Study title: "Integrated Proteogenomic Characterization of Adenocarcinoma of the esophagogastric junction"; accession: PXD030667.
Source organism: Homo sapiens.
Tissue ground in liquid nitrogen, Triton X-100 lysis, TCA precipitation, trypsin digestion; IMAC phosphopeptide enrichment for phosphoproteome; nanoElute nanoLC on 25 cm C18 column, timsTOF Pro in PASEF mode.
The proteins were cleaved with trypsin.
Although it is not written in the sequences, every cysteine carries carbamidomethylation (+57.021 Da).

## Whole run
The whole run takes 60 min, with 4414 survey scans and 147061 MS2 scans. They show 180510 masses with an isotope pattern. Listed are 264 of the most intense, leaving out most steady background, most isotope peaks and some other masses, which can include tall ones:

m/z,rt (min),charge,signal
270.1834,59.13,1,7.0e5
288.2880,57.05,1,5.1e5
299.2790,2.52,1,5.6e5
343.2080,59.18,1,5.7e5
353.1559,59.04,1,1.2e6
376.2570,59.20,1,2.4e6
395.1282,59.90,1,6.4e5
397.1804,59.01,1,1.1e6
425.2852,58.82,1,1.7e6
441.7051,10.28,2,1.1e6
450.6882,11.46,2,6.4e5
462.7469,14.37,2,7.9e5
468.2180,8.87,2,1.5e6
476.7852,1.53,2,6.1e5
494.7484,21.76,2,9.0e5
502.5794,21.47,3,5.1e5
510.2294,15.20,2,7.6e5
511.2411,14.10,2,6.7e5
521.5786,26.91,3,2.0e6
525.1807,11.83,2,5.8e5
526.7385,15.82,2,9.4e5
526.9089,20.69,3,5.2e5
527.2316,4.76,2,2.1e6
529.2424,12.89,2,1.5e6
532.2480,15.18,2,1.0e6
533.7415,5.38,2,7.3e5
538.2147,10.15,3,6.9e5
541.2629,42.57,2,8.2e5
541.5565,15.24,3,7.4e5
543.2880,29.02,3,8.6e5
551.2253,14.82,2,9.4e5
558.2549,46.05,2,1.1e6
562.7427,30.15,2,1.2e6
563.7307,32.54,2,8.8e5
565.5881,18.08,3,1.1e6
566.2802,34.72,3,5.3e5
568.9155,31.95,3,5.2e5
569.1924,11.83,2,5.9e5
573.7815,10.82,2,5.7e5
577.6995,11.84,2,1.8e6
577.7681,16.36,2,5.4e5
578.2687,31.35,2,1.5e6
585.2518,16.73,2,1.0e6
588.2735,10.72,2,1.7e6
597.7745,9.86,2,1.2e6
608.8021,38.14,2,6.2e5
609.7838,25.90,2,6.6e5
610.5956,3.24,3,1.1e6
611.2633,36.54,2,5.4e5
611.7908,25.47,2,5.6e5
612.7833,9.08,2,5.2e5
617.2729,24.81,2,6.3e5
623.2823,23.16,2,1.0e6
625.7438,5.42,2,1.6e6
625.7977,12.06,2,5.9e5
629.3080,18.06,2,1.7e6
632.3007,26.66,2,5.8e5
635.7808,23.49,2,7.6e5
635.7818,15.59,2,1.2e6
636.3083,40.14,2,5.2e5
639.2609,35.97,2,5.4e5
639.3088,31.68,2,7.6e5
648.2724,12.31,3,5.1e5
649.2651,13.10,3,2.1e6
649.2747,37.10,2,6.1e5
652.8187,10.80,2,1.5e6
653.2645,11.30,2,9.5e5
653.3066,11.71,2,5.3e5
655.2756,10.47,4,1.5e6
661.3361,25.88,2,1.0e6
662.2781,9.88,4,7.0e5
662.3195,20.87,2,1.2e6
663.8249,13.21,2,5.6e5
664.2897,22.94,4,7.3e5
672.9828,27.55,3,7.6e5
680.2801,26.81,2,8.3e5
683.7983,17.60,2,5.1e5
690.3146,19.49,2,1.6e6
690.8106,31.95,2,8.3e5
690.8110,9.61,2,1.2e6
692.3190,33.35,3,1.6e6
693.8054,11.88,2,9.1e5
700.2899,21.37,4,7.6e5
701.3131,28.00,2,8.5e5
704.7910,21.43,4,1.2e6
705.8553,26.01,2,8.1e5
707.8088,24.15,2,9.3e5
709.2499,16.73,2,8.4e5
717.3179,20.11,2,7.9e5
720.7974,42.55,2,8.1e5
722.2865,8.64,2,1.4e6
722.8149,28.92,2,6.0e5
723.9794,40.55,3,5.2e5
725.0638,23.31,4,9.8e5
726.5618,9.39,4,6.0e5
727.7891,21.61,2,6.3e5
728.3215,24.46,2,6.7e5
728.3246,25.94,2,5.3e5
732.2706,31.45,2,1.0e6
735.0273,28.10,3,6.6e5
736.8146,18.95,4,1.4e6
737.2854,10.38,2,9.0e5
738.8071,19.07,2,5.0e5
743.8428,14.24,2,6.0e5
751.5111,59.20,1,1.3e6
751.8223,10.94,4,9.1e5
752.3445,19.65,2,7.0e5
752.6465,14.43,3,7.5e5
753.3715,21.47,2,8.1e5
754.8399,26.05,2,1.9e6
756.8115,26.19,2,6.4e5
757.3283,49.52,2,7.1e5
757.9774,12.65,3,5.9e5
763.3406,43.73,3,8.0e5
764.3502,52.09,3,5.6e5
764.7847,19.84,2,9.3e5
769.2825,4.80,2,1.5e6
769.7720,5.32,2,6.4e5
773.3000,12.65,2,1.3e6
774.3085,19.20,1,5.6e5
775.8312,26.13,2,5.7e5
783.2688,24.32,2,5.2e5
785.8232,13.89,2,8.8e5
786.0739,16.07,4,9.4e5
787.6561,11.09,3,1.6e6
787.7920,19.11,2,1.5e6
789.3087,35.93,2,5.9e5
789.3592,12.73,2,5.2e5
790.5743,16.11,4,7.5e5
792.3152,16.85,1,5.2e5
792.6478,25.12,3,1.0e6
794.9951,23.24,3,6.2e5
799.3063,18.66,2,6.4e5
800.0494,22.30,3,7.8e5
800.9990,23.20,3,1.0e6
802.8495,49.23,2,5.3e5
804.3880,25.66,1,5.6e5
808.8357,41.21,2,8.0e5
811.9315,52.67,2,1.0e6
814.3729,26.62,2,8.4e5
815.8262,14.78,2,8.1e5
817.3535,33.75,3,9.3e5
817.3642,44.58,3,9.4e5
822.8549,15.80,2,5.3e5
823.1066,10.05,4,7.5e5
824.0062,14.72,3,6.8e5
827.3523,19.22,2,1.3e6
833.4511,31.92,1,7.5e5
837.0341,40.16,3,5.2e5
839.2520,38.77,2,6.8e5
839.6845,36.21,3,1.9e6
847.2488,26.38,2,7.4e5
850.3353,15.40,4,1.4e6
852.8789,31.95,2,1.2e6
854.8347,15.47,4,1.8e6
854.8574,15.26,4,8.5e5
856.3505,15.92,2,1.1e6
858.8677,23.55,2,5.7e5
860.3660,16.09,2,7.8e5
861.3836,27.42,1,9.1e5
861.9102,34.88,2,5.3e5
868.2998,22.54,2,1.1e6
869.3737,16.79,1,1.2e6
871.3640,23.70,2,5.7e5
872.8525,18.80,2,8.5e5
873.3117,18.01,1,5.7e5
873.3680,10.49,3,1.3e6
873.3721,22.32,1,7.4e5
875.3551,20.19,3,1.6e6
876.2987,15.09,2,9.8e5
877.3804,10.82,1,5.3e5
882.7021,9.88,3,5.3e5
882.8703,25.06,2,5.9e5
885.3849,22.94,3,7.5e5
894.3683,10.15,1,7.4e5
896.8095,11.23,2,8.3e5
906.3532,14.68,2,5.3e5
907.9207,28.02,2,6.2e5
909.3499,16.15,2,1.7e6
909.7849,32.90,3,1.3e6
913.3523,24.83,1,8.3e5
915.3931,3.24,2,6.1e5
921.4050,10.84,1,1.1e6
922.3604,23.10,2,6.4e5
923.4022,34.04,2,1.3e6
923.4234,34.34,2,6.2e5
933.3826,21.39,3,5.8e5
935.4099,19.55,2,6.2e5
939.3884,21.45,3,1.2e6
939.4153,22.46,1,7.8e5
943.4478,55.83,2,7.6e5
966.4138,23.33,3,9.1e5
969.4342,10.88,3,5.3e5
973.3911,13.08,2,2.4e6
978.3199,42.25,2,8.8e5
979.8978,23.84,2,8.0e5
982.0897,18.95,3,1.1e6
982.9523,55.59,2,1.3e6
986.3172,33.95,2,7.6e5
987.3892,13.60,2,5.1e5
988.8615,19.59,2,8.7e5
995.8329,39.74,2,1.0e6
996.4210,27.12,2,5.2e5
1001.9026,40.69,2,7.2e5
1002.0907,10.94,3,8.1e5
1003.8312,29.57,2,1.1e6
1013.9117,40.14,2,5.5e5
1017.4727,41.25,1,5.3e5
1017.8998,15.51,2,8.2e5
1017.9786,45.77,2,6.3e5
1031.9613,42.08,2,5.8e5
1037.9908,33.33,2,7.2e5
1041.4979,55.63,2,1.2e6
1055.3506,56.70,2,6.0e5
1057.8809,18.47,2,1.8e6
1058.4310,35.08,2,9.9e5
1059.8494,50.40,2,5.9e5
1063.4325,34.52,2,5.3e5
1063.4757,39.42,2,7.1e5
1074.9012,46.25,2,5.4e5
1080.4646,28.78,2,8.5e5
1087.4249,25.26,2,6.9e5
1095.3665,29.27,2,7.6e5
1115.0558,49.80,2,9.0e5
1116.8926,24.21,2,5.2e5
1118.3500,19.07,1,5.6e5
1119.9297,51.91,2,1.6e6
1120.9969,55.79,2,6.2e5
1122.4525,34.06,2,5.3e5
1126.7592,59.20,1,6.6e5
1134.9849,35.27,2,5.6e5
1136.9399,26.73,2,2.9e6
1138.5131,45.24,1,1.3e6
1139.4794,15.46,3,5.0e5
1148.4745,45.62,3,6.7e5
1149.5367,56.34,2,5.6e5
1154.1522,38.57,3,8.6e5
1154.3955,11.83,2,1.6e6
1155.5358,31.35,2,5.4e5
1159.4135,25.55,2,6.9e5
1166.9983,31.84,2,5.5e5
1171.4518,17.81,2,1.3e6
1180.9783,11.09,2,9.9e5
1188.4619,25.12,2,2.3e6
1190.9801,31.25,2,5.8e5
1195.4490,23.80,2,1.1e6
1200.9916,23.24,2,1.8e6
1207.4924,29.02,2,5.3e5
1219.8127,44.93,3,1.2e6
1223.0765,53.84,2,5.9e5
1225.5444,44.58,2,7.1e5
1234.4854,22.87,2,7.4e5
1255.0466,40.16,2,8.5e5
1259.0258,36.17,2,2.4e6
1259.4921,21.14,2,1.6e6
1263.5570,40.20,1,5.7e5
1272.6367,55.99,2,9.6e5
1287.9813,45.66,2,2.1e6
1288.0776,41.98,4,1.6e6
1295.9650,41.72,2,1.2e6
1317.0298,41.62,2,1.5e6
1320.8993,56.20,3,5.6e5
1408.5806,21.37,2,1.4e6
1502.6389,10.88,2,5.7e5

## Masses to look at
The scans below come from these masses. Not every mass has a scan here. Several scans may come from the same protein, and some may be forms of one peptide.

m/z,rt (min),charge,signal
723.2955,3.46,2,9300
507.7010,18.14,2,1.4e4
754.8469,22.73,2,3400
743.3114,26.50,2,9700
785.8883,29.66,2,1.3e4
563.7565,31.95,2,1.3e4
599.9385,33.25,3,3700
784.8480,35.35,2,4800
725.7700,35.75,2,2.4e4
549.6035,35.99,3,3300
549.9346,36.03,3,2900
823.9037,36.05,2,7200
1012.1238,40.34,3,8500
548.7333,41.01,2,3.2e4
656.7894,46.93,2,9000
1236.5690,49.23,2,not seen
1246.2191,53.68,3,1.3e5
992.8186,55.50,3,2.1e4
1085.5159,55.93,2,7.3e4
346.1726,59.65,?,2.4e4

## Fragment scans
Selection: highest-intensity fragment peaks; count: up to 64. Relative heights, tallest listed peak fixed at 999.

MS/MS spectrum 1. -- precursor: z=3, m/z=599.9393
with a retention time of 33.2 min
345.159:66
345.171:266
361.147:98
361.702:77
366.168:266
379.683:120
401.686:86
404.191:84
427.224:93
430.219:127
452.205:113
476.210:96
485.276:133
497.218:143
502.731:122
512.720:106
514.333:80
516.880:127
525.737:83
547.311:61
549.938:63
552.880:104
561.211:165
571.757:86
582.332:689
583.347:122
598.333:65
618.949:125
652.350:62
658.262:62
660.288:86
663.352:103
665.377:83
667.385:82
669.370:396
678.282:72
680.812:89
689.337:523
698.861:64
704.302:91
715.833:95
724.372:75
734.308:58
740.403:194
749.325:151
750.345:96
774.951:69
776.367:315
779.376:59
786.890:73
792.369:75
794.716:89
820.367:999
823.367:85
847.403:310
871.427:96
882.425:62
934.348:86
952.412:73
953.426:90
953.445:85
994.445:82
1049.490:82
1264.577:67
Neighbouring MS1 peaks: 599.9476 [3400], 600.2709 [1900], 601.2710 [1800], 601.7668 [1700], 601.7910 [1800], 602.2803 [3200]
What it could be:
1. DSM(ox)ALSKMAGTSVY(ph)LK [likely]
2. DSM(ox)ALSKMAGTS(ph)VYLK [long shot]
3. DSMALSKM(ox)AGTS(ph)VYLK [long shot]
The site of the modification is ambiguous.
From: L-serine dehydratase/L-threonine deaminase (SDS, P20132)
Annotation under the best match: {"y5": 689.34, "y5^2": 345.17, "y7": 847.40, "y9": 1049.49, "y11": 1264.58, "b9^2": 476.21, "b7-18^2": 366.17}

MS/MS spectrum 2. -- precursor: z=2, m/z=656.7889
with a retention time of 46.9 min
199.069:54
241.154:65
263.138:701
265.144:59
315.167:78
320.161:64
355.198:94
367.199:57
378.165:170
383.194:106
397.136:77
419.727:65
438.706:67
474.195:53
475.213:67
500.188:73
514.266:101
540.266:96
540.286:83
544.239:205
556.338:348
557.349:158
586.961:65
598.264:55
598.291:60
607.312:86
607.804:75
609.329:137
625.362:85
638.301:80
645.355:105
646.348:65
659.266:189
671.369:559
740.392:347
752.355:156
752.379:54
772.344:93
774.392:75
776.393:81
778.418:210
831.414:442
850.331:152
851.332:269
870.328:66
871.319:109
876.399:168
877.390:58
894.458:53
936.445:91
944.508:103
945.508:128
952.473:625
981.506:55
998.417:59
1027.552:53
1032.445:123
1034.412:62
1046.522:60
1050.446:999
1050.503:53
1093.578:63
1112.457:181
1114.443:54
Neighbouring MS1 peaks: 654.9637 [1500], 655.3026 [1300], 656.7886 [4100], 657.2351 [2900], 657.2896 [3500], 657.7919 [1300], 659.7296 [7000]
What it could be:
1. SINKLDS(ph)PDPF [near certain]
From: Epidermal growth factor receptor substrate 15 (EPS15, P42566)
Annotation: {"y2": 263.14, "y3": 378.17, "y4": 475.21, "y7": 870.33, "y8": 998.42, "y9": 1112.46, "b3": 315.17, "b5": 556.34, "b6": 671.37, "b9": 1050.45, "y5-98": 544.24, "y6-98": 659.27, "y7-98": 772.34, "b7-98": 740.39, "b9-98": 952.47, "b9-18": 1032.45, "precursor-98^2": 607.80}

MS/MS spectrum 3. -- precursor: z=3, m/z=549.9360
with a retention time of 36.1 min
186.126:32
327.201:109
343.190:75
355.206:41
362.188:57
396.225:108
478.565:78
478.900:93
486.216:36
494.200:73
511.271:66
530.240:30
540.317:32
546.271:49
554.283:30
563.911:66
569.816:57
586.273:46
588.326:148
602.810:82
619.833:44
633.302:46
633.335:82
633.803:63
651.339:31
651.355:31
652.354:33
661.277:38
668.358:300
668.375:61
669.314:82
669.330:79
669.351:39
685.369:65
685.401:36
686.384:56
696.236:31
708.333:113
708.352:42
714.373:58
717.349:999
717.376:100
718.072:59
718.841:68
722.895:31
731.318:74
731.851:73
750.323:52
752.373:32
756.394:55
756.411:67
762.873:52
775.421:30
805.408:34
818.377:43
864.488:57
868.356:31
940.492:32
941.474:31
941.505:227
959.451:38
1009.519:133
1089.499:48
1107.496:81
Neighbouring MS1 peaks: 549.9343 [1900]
What it could be:
1. NVPTKS(ph)PSAPINWR isolated at M+1 [likely]
2. NVPTKSPS(ph)APINWR isolated at M+1 [long shot]
The site of the modification is ambiguous.
From: Mitogen-activated protein kinase kinase kinase 3 (MAP3K3, Q99759)
Annotation under the best match: {"y4": 588.33, "y5": 685.37, "y5^2": 343.19, "y6": 756.41, "y8": 940.49, "y9": 1107.50, "y12^2": 717.35, "y12^3": 478.57, "b5": 540.32, "b10^2": 530.24, "y5-17": 668.36, "y9-98": 1009.52, "y9-18": 1089.50, "y11-98^2": 619.83, "y12-18^2": 708.35, "a2": 186.13, "int(PTK)": 327.20, "int(APIN)": 396.23, "int(PTKS(ph))": 494.20, "y12^3 13C": 478.90}

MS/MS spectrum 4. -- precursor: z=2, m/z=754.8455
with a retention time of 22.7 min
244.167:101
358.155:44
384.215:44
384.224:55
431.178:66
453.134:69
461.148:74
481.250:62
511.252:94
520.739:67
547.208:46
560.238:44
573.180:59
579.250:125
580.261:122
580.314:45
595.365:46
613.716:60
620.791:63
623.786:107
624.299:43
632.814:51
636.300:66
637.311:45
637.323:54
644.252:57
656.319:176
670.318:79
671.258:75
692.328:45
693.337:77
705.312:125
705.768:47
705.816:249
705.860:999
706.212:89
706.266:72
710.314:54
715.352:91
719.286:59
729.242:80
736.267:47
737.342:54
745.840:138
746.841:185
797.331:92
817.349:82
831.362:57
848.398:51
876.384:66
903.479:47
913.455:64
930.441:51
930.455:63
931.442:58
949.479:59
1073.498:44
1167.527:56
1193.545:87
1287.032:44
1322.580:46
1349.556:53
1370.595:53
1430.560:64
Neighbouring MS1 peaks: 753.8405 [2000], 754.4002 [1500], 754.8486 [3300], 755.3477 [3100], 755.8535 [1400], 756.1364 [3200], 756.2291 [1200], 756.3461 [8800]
What it could be:
1. VSEDEEKLPAS(ph)PK [near certain]
From: [F-actin]-monooxygenase MICAL3 (MICAL3, Q7RTP6)
Annotation: {"y2": 244.17, "y5": 579.25, "y6": 692.33, "y8": 949.48, "y10": 1193.55, "y11": 1322.58, "y12^2": 705.31, "b4": 431.18, "b7": 817.35, "b8": 930.44, "y4-98": 384.22, "y12-98^2": 656.32, "b6-18": 671.26, "b12-98^2": 632.81, "precursor-98^2": 705.86, "precursor-18^2": 745.84, "int(SEDE)": 461.15, "b8 13C": 931.44}

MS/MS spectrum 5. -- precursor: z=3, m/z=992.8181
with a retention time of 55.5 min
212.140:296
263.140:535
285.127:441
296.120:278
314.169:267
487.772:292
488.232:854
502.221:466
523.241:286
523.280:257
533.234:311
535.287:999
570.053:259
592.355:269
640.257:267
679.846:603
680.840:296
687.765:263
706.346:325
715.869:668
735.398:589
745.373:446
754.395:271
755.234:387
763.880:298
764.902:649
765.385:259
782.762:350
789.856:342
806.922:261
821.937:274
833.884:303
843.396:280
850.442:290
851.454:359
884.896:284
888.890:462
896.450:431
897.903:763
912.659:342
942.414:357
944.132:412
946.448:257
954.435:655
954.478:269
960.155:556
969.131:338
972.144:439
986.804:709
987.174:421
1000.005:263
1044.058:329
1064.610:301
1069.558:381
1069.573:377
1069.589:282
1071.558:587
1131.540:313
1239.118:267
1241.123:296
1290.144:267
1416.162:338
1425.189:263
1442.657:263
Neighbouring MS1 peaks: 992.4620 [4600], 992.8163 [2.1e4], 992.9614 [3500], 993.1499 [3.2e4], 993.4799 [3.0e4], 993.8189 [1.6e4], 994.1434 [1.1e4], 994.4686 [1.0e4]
What it could be:
1. FHDTSS(ph)PLLISGTSAAELPWAVKPEDK [long shot]
2. FHDTS(ph)SPLLISGTSAAELPWAVKPEDK [long shot]
3. FHDT(ph)SSPLLISGTSAAELPWAVKPEDK [long shot]
The site of the modification is ambiguous.
From: Epidermal growth factor receptor substrate 15 (EPS15, P42566), if the peptide is right
Annotation under the best match: {"y4": 488.23, "y9": 1069.57, "y9^2": 535.29, "b6": 755.23, "b17^2": 897.90, "b18^2": 954.44, "b21^2": 1131.54, "b17-18^2": 888.89, "precursor-98^3": 960.16, "precursor-18^3": 986.80, "int(AEL)": 314.17}

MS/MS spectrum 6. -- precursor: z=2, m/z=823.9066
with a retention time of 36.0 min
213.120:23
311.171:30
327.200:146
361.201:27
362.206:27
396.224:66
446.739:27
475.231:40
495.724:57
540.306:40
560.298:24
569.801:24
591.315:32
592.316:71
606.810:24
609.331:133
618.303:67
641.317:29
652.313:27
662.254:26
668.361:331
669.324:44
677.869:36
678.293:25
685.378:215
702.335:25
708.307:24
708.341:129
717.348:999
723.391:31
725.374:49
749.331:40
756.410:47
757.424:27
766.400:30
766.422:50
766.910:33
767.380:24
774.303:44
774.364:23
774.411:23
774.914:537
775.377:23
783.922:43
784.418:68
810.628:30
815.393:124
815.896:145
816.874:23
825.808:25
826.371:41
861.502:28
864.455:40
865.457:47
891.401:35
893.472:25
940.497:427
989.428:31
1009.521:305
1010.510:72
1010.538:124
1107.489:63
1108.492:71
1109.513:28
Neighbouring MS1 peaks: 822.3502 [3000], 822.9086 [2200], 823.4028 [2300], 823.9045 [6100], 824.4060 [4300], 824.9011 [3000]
What it could be:
1. NVPTKS(ph)PSAPINWR [near certain]
From: Mitogen-activated protein kinase kinase kinase 3 (MAP3K3, Q99759)
Annotation: {"y2": 361.20, "y5": 685.38, "y6": 756.41, "y8": 940.50, "y9": 1107.49, "y10^2": 618.30, "y12^2": 717.35, "b3": 311.17, "b5": 540.31, "b8": 891.40, "y5-17": 668.36, "y9-98": 1009.52, "y12-18^2": 708.34, "b6-98": 609.33, "b9-98": 864.46, "precursor-98^2": 774.91, "precursor-17^2": 815.39, "int(PTK)": 327.20, "int(APIN)": 396.22, "precursor-17^2 13C": 815.90, "y9 13C": 1108.49}

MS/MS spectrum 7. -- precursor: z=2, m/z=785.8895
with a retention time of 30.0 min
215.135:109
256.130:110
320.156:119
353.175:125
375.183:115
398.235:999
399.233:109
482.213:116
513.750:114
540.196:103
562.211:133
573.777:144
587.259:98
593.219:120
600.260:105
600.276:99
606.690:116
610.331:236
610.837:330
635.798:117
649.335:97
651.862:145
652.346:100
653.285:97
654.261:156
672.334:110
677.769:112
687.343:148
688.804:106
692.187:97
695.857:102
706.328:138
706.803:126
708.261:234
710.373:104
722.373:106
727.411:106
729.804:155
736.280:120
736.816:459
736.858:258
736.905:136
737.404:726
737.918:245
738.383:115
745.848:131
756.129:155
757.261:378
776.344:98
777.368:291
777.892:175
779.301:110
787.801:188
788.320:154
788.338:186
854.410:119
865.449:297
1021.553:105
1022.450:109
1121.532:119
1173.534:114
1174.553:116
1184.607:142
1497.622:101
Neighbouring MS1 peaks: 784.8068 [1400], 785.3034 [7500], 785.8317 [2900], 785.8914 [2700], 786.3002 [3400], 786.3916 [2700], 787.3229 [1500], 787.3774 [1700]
What it could be:
1. IGT(ph)PTRPCPLPPGK [near certain]
From: Epidermal growth factor receptor substrate 15 (EPS15, P42566)
Annotation: {"y4": 398.24, "y8": 865.45, "y9": 1021.55, "y11^2": 610.33, "b6": 706.33, "b8^2": 482.21, "b10": 1173.53, "b11^2": 635.80, "precursor-98^2": 736.91, "precursor-17^2": 777.37, "y11^2 13C": 610.84}

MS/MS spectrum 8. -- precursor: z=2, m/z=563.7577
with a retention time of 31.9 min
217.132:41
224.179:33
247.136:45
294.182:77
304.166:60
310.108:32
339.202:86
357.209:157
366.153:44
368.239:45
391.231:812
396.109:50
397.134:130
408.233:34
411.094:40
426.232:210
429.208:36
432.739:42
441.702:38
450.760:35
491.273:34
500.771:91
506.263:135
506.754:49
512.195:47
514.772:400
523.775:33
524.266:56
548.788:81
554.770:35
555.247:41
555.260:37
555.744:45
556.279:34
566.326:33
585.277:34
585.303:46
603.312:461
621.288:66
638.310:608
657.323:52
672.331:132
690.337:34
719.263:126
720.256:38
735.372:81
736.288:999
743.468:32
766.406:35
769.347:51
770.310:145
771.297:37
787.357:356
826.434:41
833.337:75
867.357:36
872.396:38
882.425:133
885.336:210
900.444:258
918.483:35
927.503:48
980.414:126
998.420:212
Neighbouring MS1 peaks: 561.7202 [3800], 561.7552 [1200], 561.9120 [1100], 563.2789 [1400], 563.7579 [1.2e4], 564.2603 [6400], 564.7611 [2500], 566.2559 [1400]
What it could be:
1. KLDS(ph)PDPFK [near certain]
From: Epidermal growth factor receptor substrate 15 (EPS15, P42566)
Annotation: {"y2": 294.18, "y3": 391.23, "y4": 506.26, "y5": 603.31, "y6": 770.31, "y7": 885.34, "y8": 998.42, "b3": 357.21, "b6": 736.29, "b7": 833.34, "b8": 980.41, "y5-18": 585.30, "y6-98": 672.33, "y7-98": 787.36, "y8-98": 900.44, "b2-18": 224.18, "b3-18": 339.20, "b4-98": 426.23, "b6-98": 638.31, "b6-17": 719.26, "b7-98": 735.37, "b8-98": 882.43, "precursor-98^2": 514.77, "precursor-17^2": 555.25, "precursor-17^2 13C": 555.74}

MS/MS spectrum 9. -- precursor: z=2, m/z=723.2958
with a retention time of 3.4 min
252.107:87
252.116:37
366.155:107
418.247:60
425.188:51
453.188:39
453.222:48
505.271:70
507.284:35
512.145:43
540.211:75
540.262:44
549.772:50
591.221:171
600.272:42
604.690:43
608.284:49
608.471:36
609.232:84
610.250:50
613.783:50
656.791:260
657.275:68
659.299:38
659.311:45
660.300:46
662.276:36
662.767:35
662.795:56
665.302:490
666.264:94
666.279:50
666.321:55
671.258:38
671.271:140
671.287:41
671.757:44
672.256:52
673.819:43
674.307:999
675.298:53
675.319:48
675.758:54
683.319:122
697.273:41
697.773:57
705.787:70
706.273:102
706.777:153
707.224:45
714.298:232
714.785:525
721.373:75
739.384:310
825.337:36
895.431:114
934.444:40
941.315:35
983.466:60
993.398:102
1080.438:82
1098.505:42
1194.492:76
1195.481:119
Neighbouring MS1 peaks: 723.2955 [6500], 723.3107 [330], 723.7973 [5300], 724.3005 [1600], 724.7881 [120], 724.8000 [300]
What it could be:
1. NHNSSS(ph)PHSGVSR [near certain]
From: Mitogen-activated protein kinase kinase kinase 3 (MAP3K3, Q99759)
Annotation: {"y4": 418.25, "y5": 505.27, "y7": 739.38, "y9": 993.40, "y10": 1080.44, "y11": 1194.49, "y12^2": 666.28, "b2": 252.11, "b3": 366.16, "b4": 453.19, "b5": 540.21, "b6": 707.22, "b8": 941.32, "y7-18": 721.37, "y9-98": 895.43, "y12-18^2": 657.28, "b6-98": 609.23, "a4": 425.19, "precursor-98^2": 674.31, "precursor-18^2": 714.30, "precursor-17^2": 714.79}

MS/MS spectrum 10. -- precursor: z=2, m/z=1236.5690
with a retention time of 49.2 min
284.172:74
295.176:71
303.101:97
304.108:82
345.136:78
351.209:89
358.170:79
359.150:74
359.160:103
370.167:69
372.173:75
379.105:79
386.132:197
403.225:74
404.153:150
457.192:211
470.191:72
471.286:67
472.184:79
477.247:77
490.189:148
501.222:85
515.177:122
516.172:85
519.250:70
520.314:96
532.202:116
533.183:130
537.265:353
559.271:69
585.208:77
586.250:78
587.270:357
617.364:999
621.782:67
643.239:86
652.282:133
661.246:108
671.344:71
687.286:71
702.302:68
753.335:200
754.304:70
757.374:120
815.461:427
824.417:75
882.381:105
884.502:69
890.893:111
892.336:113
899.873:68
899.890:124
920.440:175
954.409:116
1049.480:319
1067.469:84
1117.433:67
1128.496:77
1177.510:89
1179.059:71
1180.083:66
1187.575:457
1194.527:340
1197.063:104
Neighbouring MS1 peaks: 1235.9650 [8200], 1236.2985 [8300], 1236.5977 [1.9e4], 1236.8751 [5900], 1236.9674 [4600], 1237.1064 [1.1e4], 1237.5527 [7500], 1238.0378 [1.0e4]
What it could be:
1. RSDLDLGYEPEGSAS(ph)PTPPYLK [likely]
2. RSDLDLGYEPEGS(ph)ASPTPPYLK [long shot]
The site of the modification is ambiguous.
From: Axin-1 (AXIN1, O15169)
Annotation under the best match: {"y4": 520.31, "y5": 617.36, "y7": 815.46, "b3": 359.16, "b5": 587.27, "b7": 757.37, "b8": 920.44, "b9": 1049.48, "y8-98": 884.50, "precursor-98^2": 1187.58, "int(EGSA)": 345.14, "int(PPY)": 358.17}

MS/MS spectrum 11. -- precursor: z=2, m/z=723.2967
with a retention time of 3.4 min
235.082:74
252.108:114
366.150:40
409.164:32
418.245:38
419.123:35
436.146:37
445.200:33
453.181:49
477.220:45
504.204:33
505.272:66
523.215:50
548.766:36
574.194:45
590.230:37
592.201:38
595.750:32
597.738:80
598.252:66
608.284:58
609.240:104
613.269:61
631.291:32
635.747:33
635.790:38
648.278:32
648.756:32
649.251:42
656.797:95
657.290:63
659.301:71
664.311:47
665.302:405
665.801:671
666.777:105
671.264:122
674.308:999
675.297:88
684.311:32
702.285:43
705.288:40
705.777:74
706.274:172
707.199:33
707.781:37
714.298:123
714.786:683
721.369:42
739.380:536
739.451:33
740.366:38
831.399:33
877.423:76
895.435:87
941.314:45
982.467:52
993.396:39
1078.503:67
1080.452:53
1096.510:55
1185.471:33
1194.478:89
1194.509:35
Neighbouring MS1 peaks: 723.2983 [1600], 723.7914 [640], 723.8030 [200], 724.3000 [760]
Same precursor as scan 9 and at about the same time. The peaks in common include scan 9's b4, b8, y4, y5, y7, y9, y10 and y11.
What it could be:
1. NHNSSS(ph)PHSGVSR [very likely]
2. NHNSS(ph)SPHSGVSR [long shot]
The site of the modification is ambiguous.
From: Mitogen-activated protein kinase kinase kinase 3 (MAP3K3, Q99759)
Annotation under the best match: {"y4": 418.25, "y5": 505.27, "y7": 739.38, "y9": 993.40, "y10": 1080.45, "y11": 1194.48, "y11^2": 597.74, "b2": 252.11, "b3": 366.15, "b4": 453.18, "b6": 707.20, "b8": 941.31, "y7-18": 721.37, "y9-98": 895.44, "y10-98": 982.47, "y11-98": 1096.51, "y11-98^2": 548.77, "b2-17": 235.08, "b6-98": 609.24, "b7-98": 706.27, "precursor-98^2": 674.31, "precursor-18^2": 714.30, "precursor-17^2": 714.79}

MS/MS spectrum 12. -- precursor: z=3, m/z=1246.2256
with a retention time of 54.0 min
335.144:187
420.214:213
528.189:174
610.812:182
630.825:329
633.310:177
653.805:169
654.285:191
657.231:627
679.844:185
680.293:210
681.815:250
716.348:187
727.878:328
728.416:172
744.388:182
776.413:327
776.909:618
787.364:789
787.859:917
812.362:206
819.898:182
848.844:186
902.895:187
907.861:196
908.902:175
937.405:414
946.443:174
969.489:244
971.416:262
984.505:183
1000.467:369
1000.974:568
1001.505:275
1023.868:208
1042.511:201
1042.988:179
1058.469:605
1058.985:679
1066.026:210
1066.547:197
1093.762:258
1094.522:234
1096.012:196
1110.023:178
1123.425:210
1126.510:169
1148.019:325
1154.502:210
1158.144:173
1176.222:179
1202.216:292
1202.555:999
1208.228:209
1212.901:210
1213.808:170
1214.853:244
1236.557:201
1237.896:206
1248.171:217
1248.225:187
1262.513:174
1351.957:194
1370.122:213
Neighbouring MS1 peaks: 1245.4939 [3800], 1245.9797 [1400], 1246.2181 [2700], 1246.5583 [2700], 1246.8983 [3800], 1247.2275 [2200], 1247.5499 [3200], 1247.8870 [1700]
What it could be:
1. TLGS(ph)QSFNTSDSAM(ox)LTPPSS(ph)PPPPPPPGEEPATLR [long shot]
2. TLGSQS(ph)FNTSDSAM(ox)LTPPSS(ph)PPPPPPPGEEPATLR [long shot]
3. T(ph)LGSQSFNTSDSAM(ox)LTPPSS(ph)PPPPPPPGEEPATLR [long shot]
The site of the modification is ambiguous.
From: [F-actin]-monooxygenase MICAL3 (MICAL3, Q7RTP6), if the peptide is right
Annotation under the best match: {"y9": 969.49, "y10": 1066.55, "y12^2": 630.83, "y14^2": 727.88, "y19^2": 1000.47, "y19^2 13C": 1000.97}

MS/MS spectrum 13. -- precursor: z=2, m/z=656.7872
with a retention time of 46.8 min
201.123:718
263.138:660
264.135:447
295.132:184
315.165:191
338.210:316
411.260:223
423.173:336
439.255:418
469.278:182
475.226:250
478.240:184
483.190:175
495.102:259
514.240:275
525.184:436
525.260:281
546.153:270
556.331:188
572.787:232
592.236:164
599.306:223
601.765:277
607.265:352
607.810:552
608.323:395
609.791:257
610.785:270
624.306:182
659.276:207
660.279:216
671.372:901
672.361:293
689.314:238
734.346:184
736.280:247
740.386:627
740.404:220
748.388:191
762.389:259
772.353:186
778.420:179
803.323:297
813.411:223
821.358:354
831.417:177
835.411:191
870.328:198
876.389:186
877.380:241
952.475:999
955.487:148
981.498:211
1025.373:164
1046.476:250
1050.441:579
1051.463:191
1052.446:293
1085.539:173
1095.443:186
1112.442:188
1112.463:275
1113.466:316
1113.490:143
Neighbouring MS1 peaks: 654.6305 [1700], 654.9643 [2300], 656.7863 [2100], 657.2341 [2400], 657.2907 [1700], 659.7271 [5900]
The same precursor as scan 2 and at about the same time. Recurring here: that scan's b3, b6, b9, y2, y7 and y9.
What it could be:
1. SINKLDS(ph)PDPF [near certain]
From: Epidermal growth factor receptor substrate 15 (EPS15, P42566)
Annotation: {"y2": 263.14, "y7": 870.33, "y9": 1112.46, "b2": 201.12, "b3": 315.17, "b6": 671.37, "b9": 1050.44, "y7-98": 772.35, "y9-17": 1095.44, "b7-98": 740.39, "b9-98": 952.48, "b10-98^2": 525.26, "precursor-98^2": 607.81, "y9 13C": 1113.47}

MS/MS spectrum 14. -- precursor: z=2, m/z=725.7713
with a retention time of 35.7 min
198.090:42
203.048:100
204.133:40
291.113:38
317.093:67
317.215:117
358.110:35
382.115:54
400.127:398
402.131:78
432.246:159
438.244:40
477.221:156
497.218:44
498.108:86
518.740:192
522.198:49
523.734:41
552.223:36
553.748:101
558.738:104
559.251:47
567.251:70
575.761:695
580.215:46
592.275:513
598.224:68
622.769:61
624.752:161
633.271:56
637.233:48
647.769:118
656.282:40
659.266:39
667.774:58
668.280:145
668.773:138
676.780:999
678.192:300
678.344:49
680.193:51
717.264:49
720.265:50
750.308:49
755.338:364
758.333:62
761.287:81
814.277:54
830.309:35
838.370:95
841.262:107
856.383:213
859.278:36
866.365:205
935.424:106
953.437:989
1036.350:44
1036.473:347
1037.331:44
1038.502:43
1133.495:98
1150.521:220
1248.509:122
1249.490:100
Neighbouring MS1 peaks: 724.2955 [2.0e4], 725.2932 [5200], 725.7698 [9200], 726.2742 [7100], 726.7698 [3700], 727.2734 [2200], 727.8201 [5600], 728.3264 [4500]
What it could be:
1. (ac)-CNT(ph)PTYCDLGK [near certain]
From: Non-selective voltage-gated ion channel VDAC3 (VDAC3, Q9Y277)
Annotation: {"y2": 204.13, "y3": 317.22, "y4": 432.25, "y5": 592.28, "y6": 755.34, "y7": 856.38, "y8": 953.44, "y8^2": 477.22, "y10": 1248.51, "y10^2": 624.75, "b1": 203.05, "b2": 317.09, "b3": 498.11, "b6": 859.28, "y7-18": 838.37, "y8-18": 935.42, "y9-98": 1036.47, "y9-98^2": 518.74, "y10-98": 1150.52, "y10-98^2": 575.76, "b3-98": 400.13, "b5-98": 598.22, "b5-18": 678.19, "b6-98": 761.29, "b6-18": 841.26, "b8-98": 1036.35, "precursor-98^2": 676.78, "precursor-17^2": 717.26, "int(PTYC)": 522.20, "int(PTYCDL)": 750.31}

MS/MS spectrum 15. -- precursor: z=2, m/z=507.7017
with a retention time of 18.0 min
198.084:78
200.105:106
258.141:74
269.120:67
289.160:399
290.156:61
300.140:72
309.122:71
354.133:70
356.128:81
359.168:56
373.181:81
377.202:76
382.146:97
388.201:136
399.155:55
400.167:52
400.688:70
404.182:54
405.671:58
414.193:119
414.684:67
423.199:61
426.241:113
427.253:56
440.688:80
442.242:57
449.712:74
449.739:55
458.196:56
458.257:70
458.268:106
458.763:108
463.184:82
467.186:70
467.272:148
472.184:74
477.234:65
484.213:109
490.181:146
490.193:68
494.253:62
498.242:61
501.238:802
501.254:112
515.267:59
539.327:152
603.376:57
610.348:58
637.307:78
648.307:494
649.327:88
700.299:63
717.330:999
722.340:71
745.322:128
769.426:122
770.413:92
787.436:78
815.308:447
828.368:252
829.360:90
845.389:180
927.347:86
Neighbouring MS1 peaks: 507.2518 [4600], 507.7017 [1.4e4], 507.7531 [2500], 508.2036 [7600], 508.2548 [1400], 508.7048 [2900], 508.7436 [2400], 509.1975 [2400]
What it could be:
1. AQS(ph)FPDNR [near certain]
From: Mitogen-activated protein kinase kinase kinase 3 (MAP3K3, Q99759)
Annotation: {"y2": 289.16, "y3": 404.18, "y4": 501.24, "y5": 648.31, "y6": 815.31, "y7^2": 472.18, "b2": 200.11, "y4-17": 484.21, "y6-98": 717.33, "y6-98^2": 359.17, "y6-18^2": 399.16, "y7-98": 845.39, "y7-98^2": 423.20, "y7-18^2": 463.18, "b3-98": 269.12}

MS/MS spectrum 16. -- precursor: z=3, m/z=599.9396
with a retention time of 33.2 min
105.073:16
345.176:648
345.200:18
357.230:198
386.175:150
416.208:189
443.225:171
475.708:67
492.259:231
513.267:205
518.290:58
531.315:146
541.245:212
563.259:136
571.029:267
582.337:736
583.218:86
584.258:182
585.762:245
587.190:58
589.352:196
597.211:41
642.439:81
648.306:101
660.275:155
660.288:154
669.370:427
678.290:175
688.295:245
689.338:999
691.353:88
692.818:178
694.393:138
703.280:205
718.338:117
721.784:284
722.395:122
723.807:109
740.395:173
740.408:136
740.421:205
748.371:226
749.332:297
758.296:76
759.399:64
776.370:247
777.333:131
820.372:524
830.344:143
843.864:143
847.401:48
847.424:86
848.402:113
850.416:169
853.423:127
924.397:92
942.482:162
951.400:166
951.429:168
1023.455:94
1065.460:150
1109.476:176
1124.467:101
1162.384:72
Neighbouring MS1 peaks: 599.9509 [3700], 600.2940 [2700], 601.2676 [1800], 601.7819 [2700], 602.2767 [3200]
What it could be:
1. DSM(ox)ALSKMAGTSVY(ph)LK [toss-up]
From: L-serine dehydratase/L-threonine deaminase (SDS, P20132), if the peptide is right
Annotation: {"y5": 689.34, "y5^2": 345.18, "y7": 847.40, "b9": 951.43, "b11": 1109.48, "b13^2": 648.31}

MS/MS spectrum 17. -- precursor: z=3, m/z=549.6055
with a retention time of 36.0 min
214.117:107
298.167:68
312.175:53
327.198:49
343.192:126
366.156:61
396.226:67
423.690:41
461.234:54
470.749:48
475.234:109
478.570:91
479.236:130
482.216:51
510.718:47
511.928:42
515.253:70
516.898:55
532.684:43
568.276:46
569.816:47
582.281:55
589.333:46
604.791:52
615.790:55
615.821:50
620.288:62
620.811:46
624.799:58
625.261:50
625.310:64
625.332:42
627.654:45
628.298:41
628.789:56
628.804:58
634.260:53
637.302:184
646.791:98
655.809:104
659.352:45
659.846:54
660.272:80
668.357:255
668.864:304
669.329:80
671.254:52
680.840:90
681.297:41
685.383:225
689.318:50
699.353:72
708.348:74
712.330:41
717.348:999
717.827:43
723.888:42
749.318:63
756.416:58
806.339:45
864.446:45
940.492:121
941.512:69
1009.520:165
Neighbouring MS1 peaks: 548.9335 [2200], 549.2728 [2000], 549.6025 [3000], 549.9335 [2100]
The same neutral mass as scan 6, in a different charge state and at about the same time. Recurring here: that scan's y5, y6, y8 and y12^2.
What it could be:
1. NVPTKS(ph)PSAPINWR [very likely]
From: Mitogen-activated protein kinase kinase kinase 3 (MAP3K3, Q99759)
Annotation: {"y3": 475.23, "y5": 685.38, "y5^2": 343.19, "y6": 756.42, "y8": 940.49, "y8^2": 470.75, "y12^2": 717.35, "y12^3": 478.57, "b2": 214.12, "y5-17": 668.36, "y9-98": 1009.52, "y12-18^2": 708.35, "b9-98": 864.45, "int(APIN)": 396.23}

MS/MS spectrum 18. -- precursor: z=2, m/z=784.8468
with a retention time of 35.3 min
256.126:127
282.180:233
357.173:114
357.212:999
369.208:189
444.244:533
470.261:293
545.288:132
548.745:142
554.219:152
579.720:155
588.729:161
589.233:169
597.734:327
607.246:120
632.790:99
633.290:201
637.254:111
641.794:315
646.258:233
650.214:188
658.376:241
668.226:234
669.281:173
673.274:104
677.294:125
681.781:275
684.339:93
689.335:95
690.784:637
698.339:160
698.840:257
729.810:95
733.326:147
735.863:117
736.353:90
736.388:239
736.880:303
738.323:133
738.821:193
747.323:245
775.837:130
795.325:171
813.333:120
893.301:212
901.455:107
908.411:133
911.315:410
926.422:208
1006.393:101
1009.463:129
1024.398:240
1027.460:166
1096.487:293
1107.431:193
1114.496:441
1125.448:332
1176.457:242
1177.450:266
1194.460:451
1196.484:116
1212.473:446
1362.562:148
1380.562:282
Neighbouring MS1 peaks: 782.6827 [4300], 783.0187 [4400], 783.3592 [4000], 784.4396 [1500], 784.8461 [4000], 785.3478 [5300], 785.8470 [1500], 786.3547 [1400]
What it could be:
1. EKS(ph)QDGGELTSPALG [near certain]
From: Homer protein homolog 3 (HOMER3, Q9NSC5)
Annotation: {"y4": 357.21, "y5": 444.24, "y6": 545.29, "y7": 658.38, "y10": 901.46, "b5": 668.23, "b8": 911.32, "b9": 1024.40, "b10": 1125.45, "b11": 1212.47, "b13": 1380.56, "b13^2": 690.78, "b14^2": 747.32, "b5-18": 650.21, "b8-98": 813.33, "b8-18": 893.30, "b9-98": 926.42, "b9-18": 1006.39, "b10-98": 1027.46, "b10-18": 1107.43, "b10-18^2": 554.22, "b11-98": 1114.50, "b11-18": 1194.46, "b11-18^2": 597.73, "b12-18^2": 646.26, "b13-18": 1362.56, "b13-98^2": 641.79, "b13-18^2": 681.78, "b14-98^2": 698.34, "b14-18^2": 738.32, "b14-17^2": 738.82, "precursor-98^2": 735.86, "precursor-18^2": 775.84, "int(SPA)": 256.13, "int(PAL)": 282.18, "int(GGEL)": 357.17, "b14-98^2 13C": 698.84}

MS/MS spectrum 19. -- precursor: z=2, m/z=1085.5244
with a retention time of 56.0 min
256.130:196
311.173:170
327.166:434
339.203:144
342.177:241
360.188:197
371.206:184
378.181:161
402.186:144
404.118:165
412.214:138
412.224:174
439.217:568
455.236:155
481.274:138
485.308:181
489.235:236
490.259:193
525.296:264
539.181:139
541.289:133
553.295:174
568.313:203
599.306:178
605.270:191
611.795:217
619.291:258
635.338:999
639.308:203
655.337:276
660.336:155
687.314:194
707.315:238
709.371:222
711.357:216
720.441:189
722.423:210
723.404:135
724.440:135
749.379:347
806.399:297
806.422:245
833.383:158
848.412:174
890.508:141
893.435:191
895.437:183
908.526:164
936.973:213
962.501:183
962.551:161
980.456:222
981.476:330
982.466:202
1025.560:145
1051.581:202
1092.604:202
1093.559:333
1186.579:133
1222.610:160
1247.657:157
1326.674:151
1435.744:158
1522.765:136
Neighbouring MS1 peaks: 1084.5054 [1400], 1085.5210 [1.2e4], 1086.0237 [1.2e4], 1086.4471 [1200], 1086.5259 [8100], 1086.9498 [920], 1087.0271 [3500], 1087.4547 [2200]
What it could be:
1. (ac)-AAAAQLSLT(ph)QLSSGNPVYEK [toss-up]
2. (ac)-AAAAQLS(ph)LTQLSSGNPVYEK [toss-up]
The site of the modification is ambiguous.
From: Epidermal growth factor receptor substrate 15 (EPS15, P42566)
Annotation under the best match: {"y3": 439.22, "y5": 635.34, "y6": 749.38, "y7": 806.40, "y8": 893.44, "y9": 980.46, "y10": 1093.56, "b3": 256.13, "b4": 327.17, "b6": 568.31, "b7": 655.34, "y13-98^2": 709.37, "b11-98": 1092.60, "int(NPV)": 311.17, "int(AAAQ)": 342.18, "int(PVY)": 360.19, "int(PVYE)": 489.24}

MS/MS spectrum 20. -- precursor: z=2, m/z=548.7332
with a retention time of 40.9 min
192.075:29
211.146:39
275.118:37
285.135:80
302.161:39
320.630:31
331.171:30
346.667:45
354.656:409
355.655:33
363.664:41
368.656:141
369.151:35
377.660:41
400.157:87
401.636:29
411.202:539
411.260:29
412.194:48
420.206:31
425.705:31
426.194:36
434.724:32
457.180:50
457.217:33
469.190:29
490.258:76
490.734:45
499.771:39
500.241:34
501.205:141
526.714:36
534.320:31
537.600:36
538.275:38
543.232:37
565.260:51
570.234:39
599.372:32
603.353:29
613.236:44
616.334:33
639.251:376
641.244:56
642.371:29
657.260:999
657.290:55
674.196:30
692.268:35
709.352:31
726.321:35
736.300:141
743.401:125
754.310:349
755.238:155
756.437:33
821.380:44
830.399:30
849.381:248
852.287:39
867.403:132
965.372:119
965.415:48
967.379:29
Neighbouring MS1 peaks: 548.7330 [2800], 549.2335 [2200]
What it could be:
1. FHDTSS(ph)PLL [likely]
2. FHDTS(ph)SPLL [long shot]
The site of the modification is ambiguous.
From: Epidermal growth factor receptor substrate 15 (EPS15, P42566)
Annotation under the best match: {"b2": 285.14, "b3": 400.16, "b4": 501.21, "b6": 755.24, "b7": 852.29, "b8": 965.37, "y4-98": 411.26, "b5-18": 570.23, "b6-98": 657.26, "b7-98": 754.31, "b7-98^2": 377.66, "b8-98": 867.40}

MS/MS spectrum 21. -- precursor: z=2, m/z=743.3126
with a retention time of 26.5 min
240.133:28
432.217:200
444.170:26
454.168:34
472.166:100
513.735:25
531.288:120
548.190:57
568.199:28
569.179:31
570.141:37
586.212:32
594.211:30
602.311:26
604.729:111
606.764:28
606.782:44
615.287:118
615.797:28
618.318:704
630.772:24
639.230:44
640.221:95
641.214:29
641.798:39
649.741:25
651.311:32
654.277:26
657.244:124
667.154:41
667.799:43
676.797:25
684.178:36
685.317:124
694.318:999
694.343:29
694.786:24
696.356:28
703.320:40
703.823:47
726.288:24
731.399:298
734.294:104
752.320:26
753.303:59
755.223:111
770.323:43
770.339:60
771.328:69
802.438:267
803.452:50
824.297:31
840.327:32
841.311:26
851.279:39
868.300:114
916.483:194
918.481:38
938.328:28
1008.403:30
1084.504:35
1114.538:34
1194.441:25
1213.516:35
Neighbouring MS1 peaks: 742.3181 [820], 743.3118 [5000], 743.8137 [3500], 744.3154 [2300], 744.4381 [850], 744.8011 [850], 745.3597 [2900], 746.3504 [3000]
What it could be:
1. SADS(ph)ENALSVQER [near certain]
From: Mitogen-activated protein kinase kinase kinase 3 (MAP3K3, Q99759)
Annotation: {"y3": 432.22, "y4": 531.29, "y5": 618.32, "y6": 731.40, "y7": 802.44, "y8": 916.48, "y10^2": 606.76, "b5": 570.14, "b6": 684.18, "b7": 755.22, "b8": 868.30, "y10-98": 1114.54, "y11-98^2": 615.29, "b5-98": 472.17, "b6-98": 586.21, "b6-17": 667.15, "b7-98": 657.24, "b8-98": 770.34, "b8-17": 851.28, "b12-98": 1213.52, "precursor-98^2": 694.32}

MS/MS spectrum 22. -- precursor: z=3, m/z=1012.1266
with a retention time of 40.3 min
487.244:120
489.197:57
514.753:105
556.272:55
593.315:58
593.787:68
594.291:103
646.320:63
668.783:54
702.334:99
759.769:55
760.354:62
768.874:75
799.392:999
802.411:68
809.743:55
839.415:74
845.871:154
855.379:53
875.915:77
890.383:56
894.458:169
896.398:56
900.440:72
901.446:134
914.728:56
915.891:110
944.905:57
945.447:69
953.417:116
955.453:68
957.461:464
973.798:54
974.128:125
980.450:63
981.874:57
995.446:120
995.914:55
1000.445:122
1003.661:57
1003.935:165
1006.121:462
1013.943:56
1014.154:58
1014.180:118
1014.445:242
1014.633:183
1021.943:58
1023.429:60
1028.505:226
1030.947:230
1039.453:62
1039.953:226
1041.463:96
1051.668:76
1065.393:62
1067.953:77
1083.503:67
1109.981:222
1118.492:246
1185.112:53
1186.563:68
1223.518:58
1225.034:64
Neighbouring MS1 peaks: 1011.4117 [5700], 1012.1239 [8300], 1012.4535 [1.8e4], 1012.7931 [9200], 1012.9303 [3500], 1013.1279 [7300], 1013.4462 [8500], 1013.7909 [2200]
What it could be:
1. IYISNTFS(ph)PSKAEGDSAGTAGTPGGTPAGDK [toss-up]
2. IYISNTFSPS(ph)KAEGDSAGTAGTPGGTPAGDK [long shot]
3. IYIS(ph)NTFSPSKAEGDSAGTAGTPGGTPAGDK [long shot]
4. IYISNT(ph)FSPSKAEGDSAGTAGTPGGTPAGDK [long shot]
The site of the modification is ambiguous.
From: SWI/SNF-related matrix-associated actin-dependent regulator of chromatin subfamily D member 2 (SMARCD2, Q92925)
Annotation under the best match: {"y5": 487.24, "y8": 702.33, "y9": 799.39, "y10": 900.44, "y11": 957.46, "y12": 1028.51, "y12^2": 514.75, "y14": 1186.56, "y14^2": 593.79, "b7": 839.42, "b15^2": 845.87, "b18^2": 953.42, "b19^2": 1003.94, "b20^2": 1039.45, "b21^2": 1067.95, "b22^2": 1118.49, "y13-18^2": 556.27, "b17-98^2": 875.92, "b17-18^2": 915.89, "b18-17^2": 944.91, "b20-17^2": 1030.95, "b22-17^2": 1109.98, "precursor-18^3": 1006.12}

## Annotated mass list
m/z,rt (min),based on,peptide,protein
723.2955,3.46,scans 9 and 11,NHNSSS(ph)PHSGVSR,MAP3K3
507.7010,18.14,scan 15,AQS(ph)FPDNR,MAP3K3
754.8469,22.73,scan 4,VSEDEEKLPAS(ph)PK,MICAL3
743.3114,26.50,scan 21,SADS(ph)ENALSVQER,MAP3K3
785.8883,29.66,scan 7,IGT(ph)PTRPCPLPPGK,EPS15
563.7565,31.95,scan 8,KLDS(ph)PDPFK,EPS15
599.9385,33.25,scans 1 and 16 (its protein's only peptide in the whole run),DSM(ox)ALSKMAGTSVY(ph)LK (site uncertain),SDS (rests on one peptide)
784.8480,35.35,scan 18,EKS(ph)QDGGELTSPALG,HOMER3
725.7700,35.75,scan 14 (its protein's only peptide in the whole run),(ac)-CNT(ph)PTYCDLGK,VDAC3 (rests on one peptide)
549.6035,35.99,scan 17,NVPTKS(ph)PSAPINWR,MAP3K3
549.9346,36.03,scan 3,NVPTKS(ph)PSAPINWR isolated at M+1 (site uncertain),MAP3K3
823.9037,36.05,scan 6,NVPTKS(ph)PSAPINWR,MAP3K3
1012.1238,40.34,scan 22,IYISNTFS(ph)PSKAEGDSAGTAGTPGGTPAGDK (site uncertain),SMARCD2
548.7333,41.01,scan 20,FHDTSS(ph)PLL (site uncertain),EPS15
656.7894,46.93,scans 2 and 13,SINKLDS(ph)PDPF,EPS15
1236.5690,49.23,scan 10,RSDLDLGYEPEGSAS(ph)PTPPYLK (site uncertain),AXIN1
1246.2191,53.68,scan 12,TLGS(ph)QSFNTSDSAM(ox)LTPPSS(ph)PPPPPPPGEEPATLR (only a guess),"MICAL3, if the peptide is right"
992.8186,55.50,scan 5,FHDTSS(ph)PLLISGTSAAELPWAVKPEDK (only a guess),"EPS15, if the peptide is right"
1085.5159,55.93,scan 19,(ac)-AAAAQLSLT(ph)QLSSGNPVYEK (site uncertain),EPS15
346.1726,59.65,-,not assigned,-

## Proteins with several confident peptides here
- Scans 2, 7, 8, 13, 19 and 20: 5 peptides of Epidermal growth factor receptor substrate 15 (EPS15, P42566). These scans cover residues 2-21, 103-111, 775-788 and 790-801 of its 896 residues. Scan 5 may belong here too.
- Scans 3, 6, 9, 11, 15, 17 and 21: 4 peptides of Mitogen-activated protein kinase kinase kinase 3 (MAP3K3, Q99759). These scans cover residues 126-138, 248-255 and 337-363 of its 626 residues.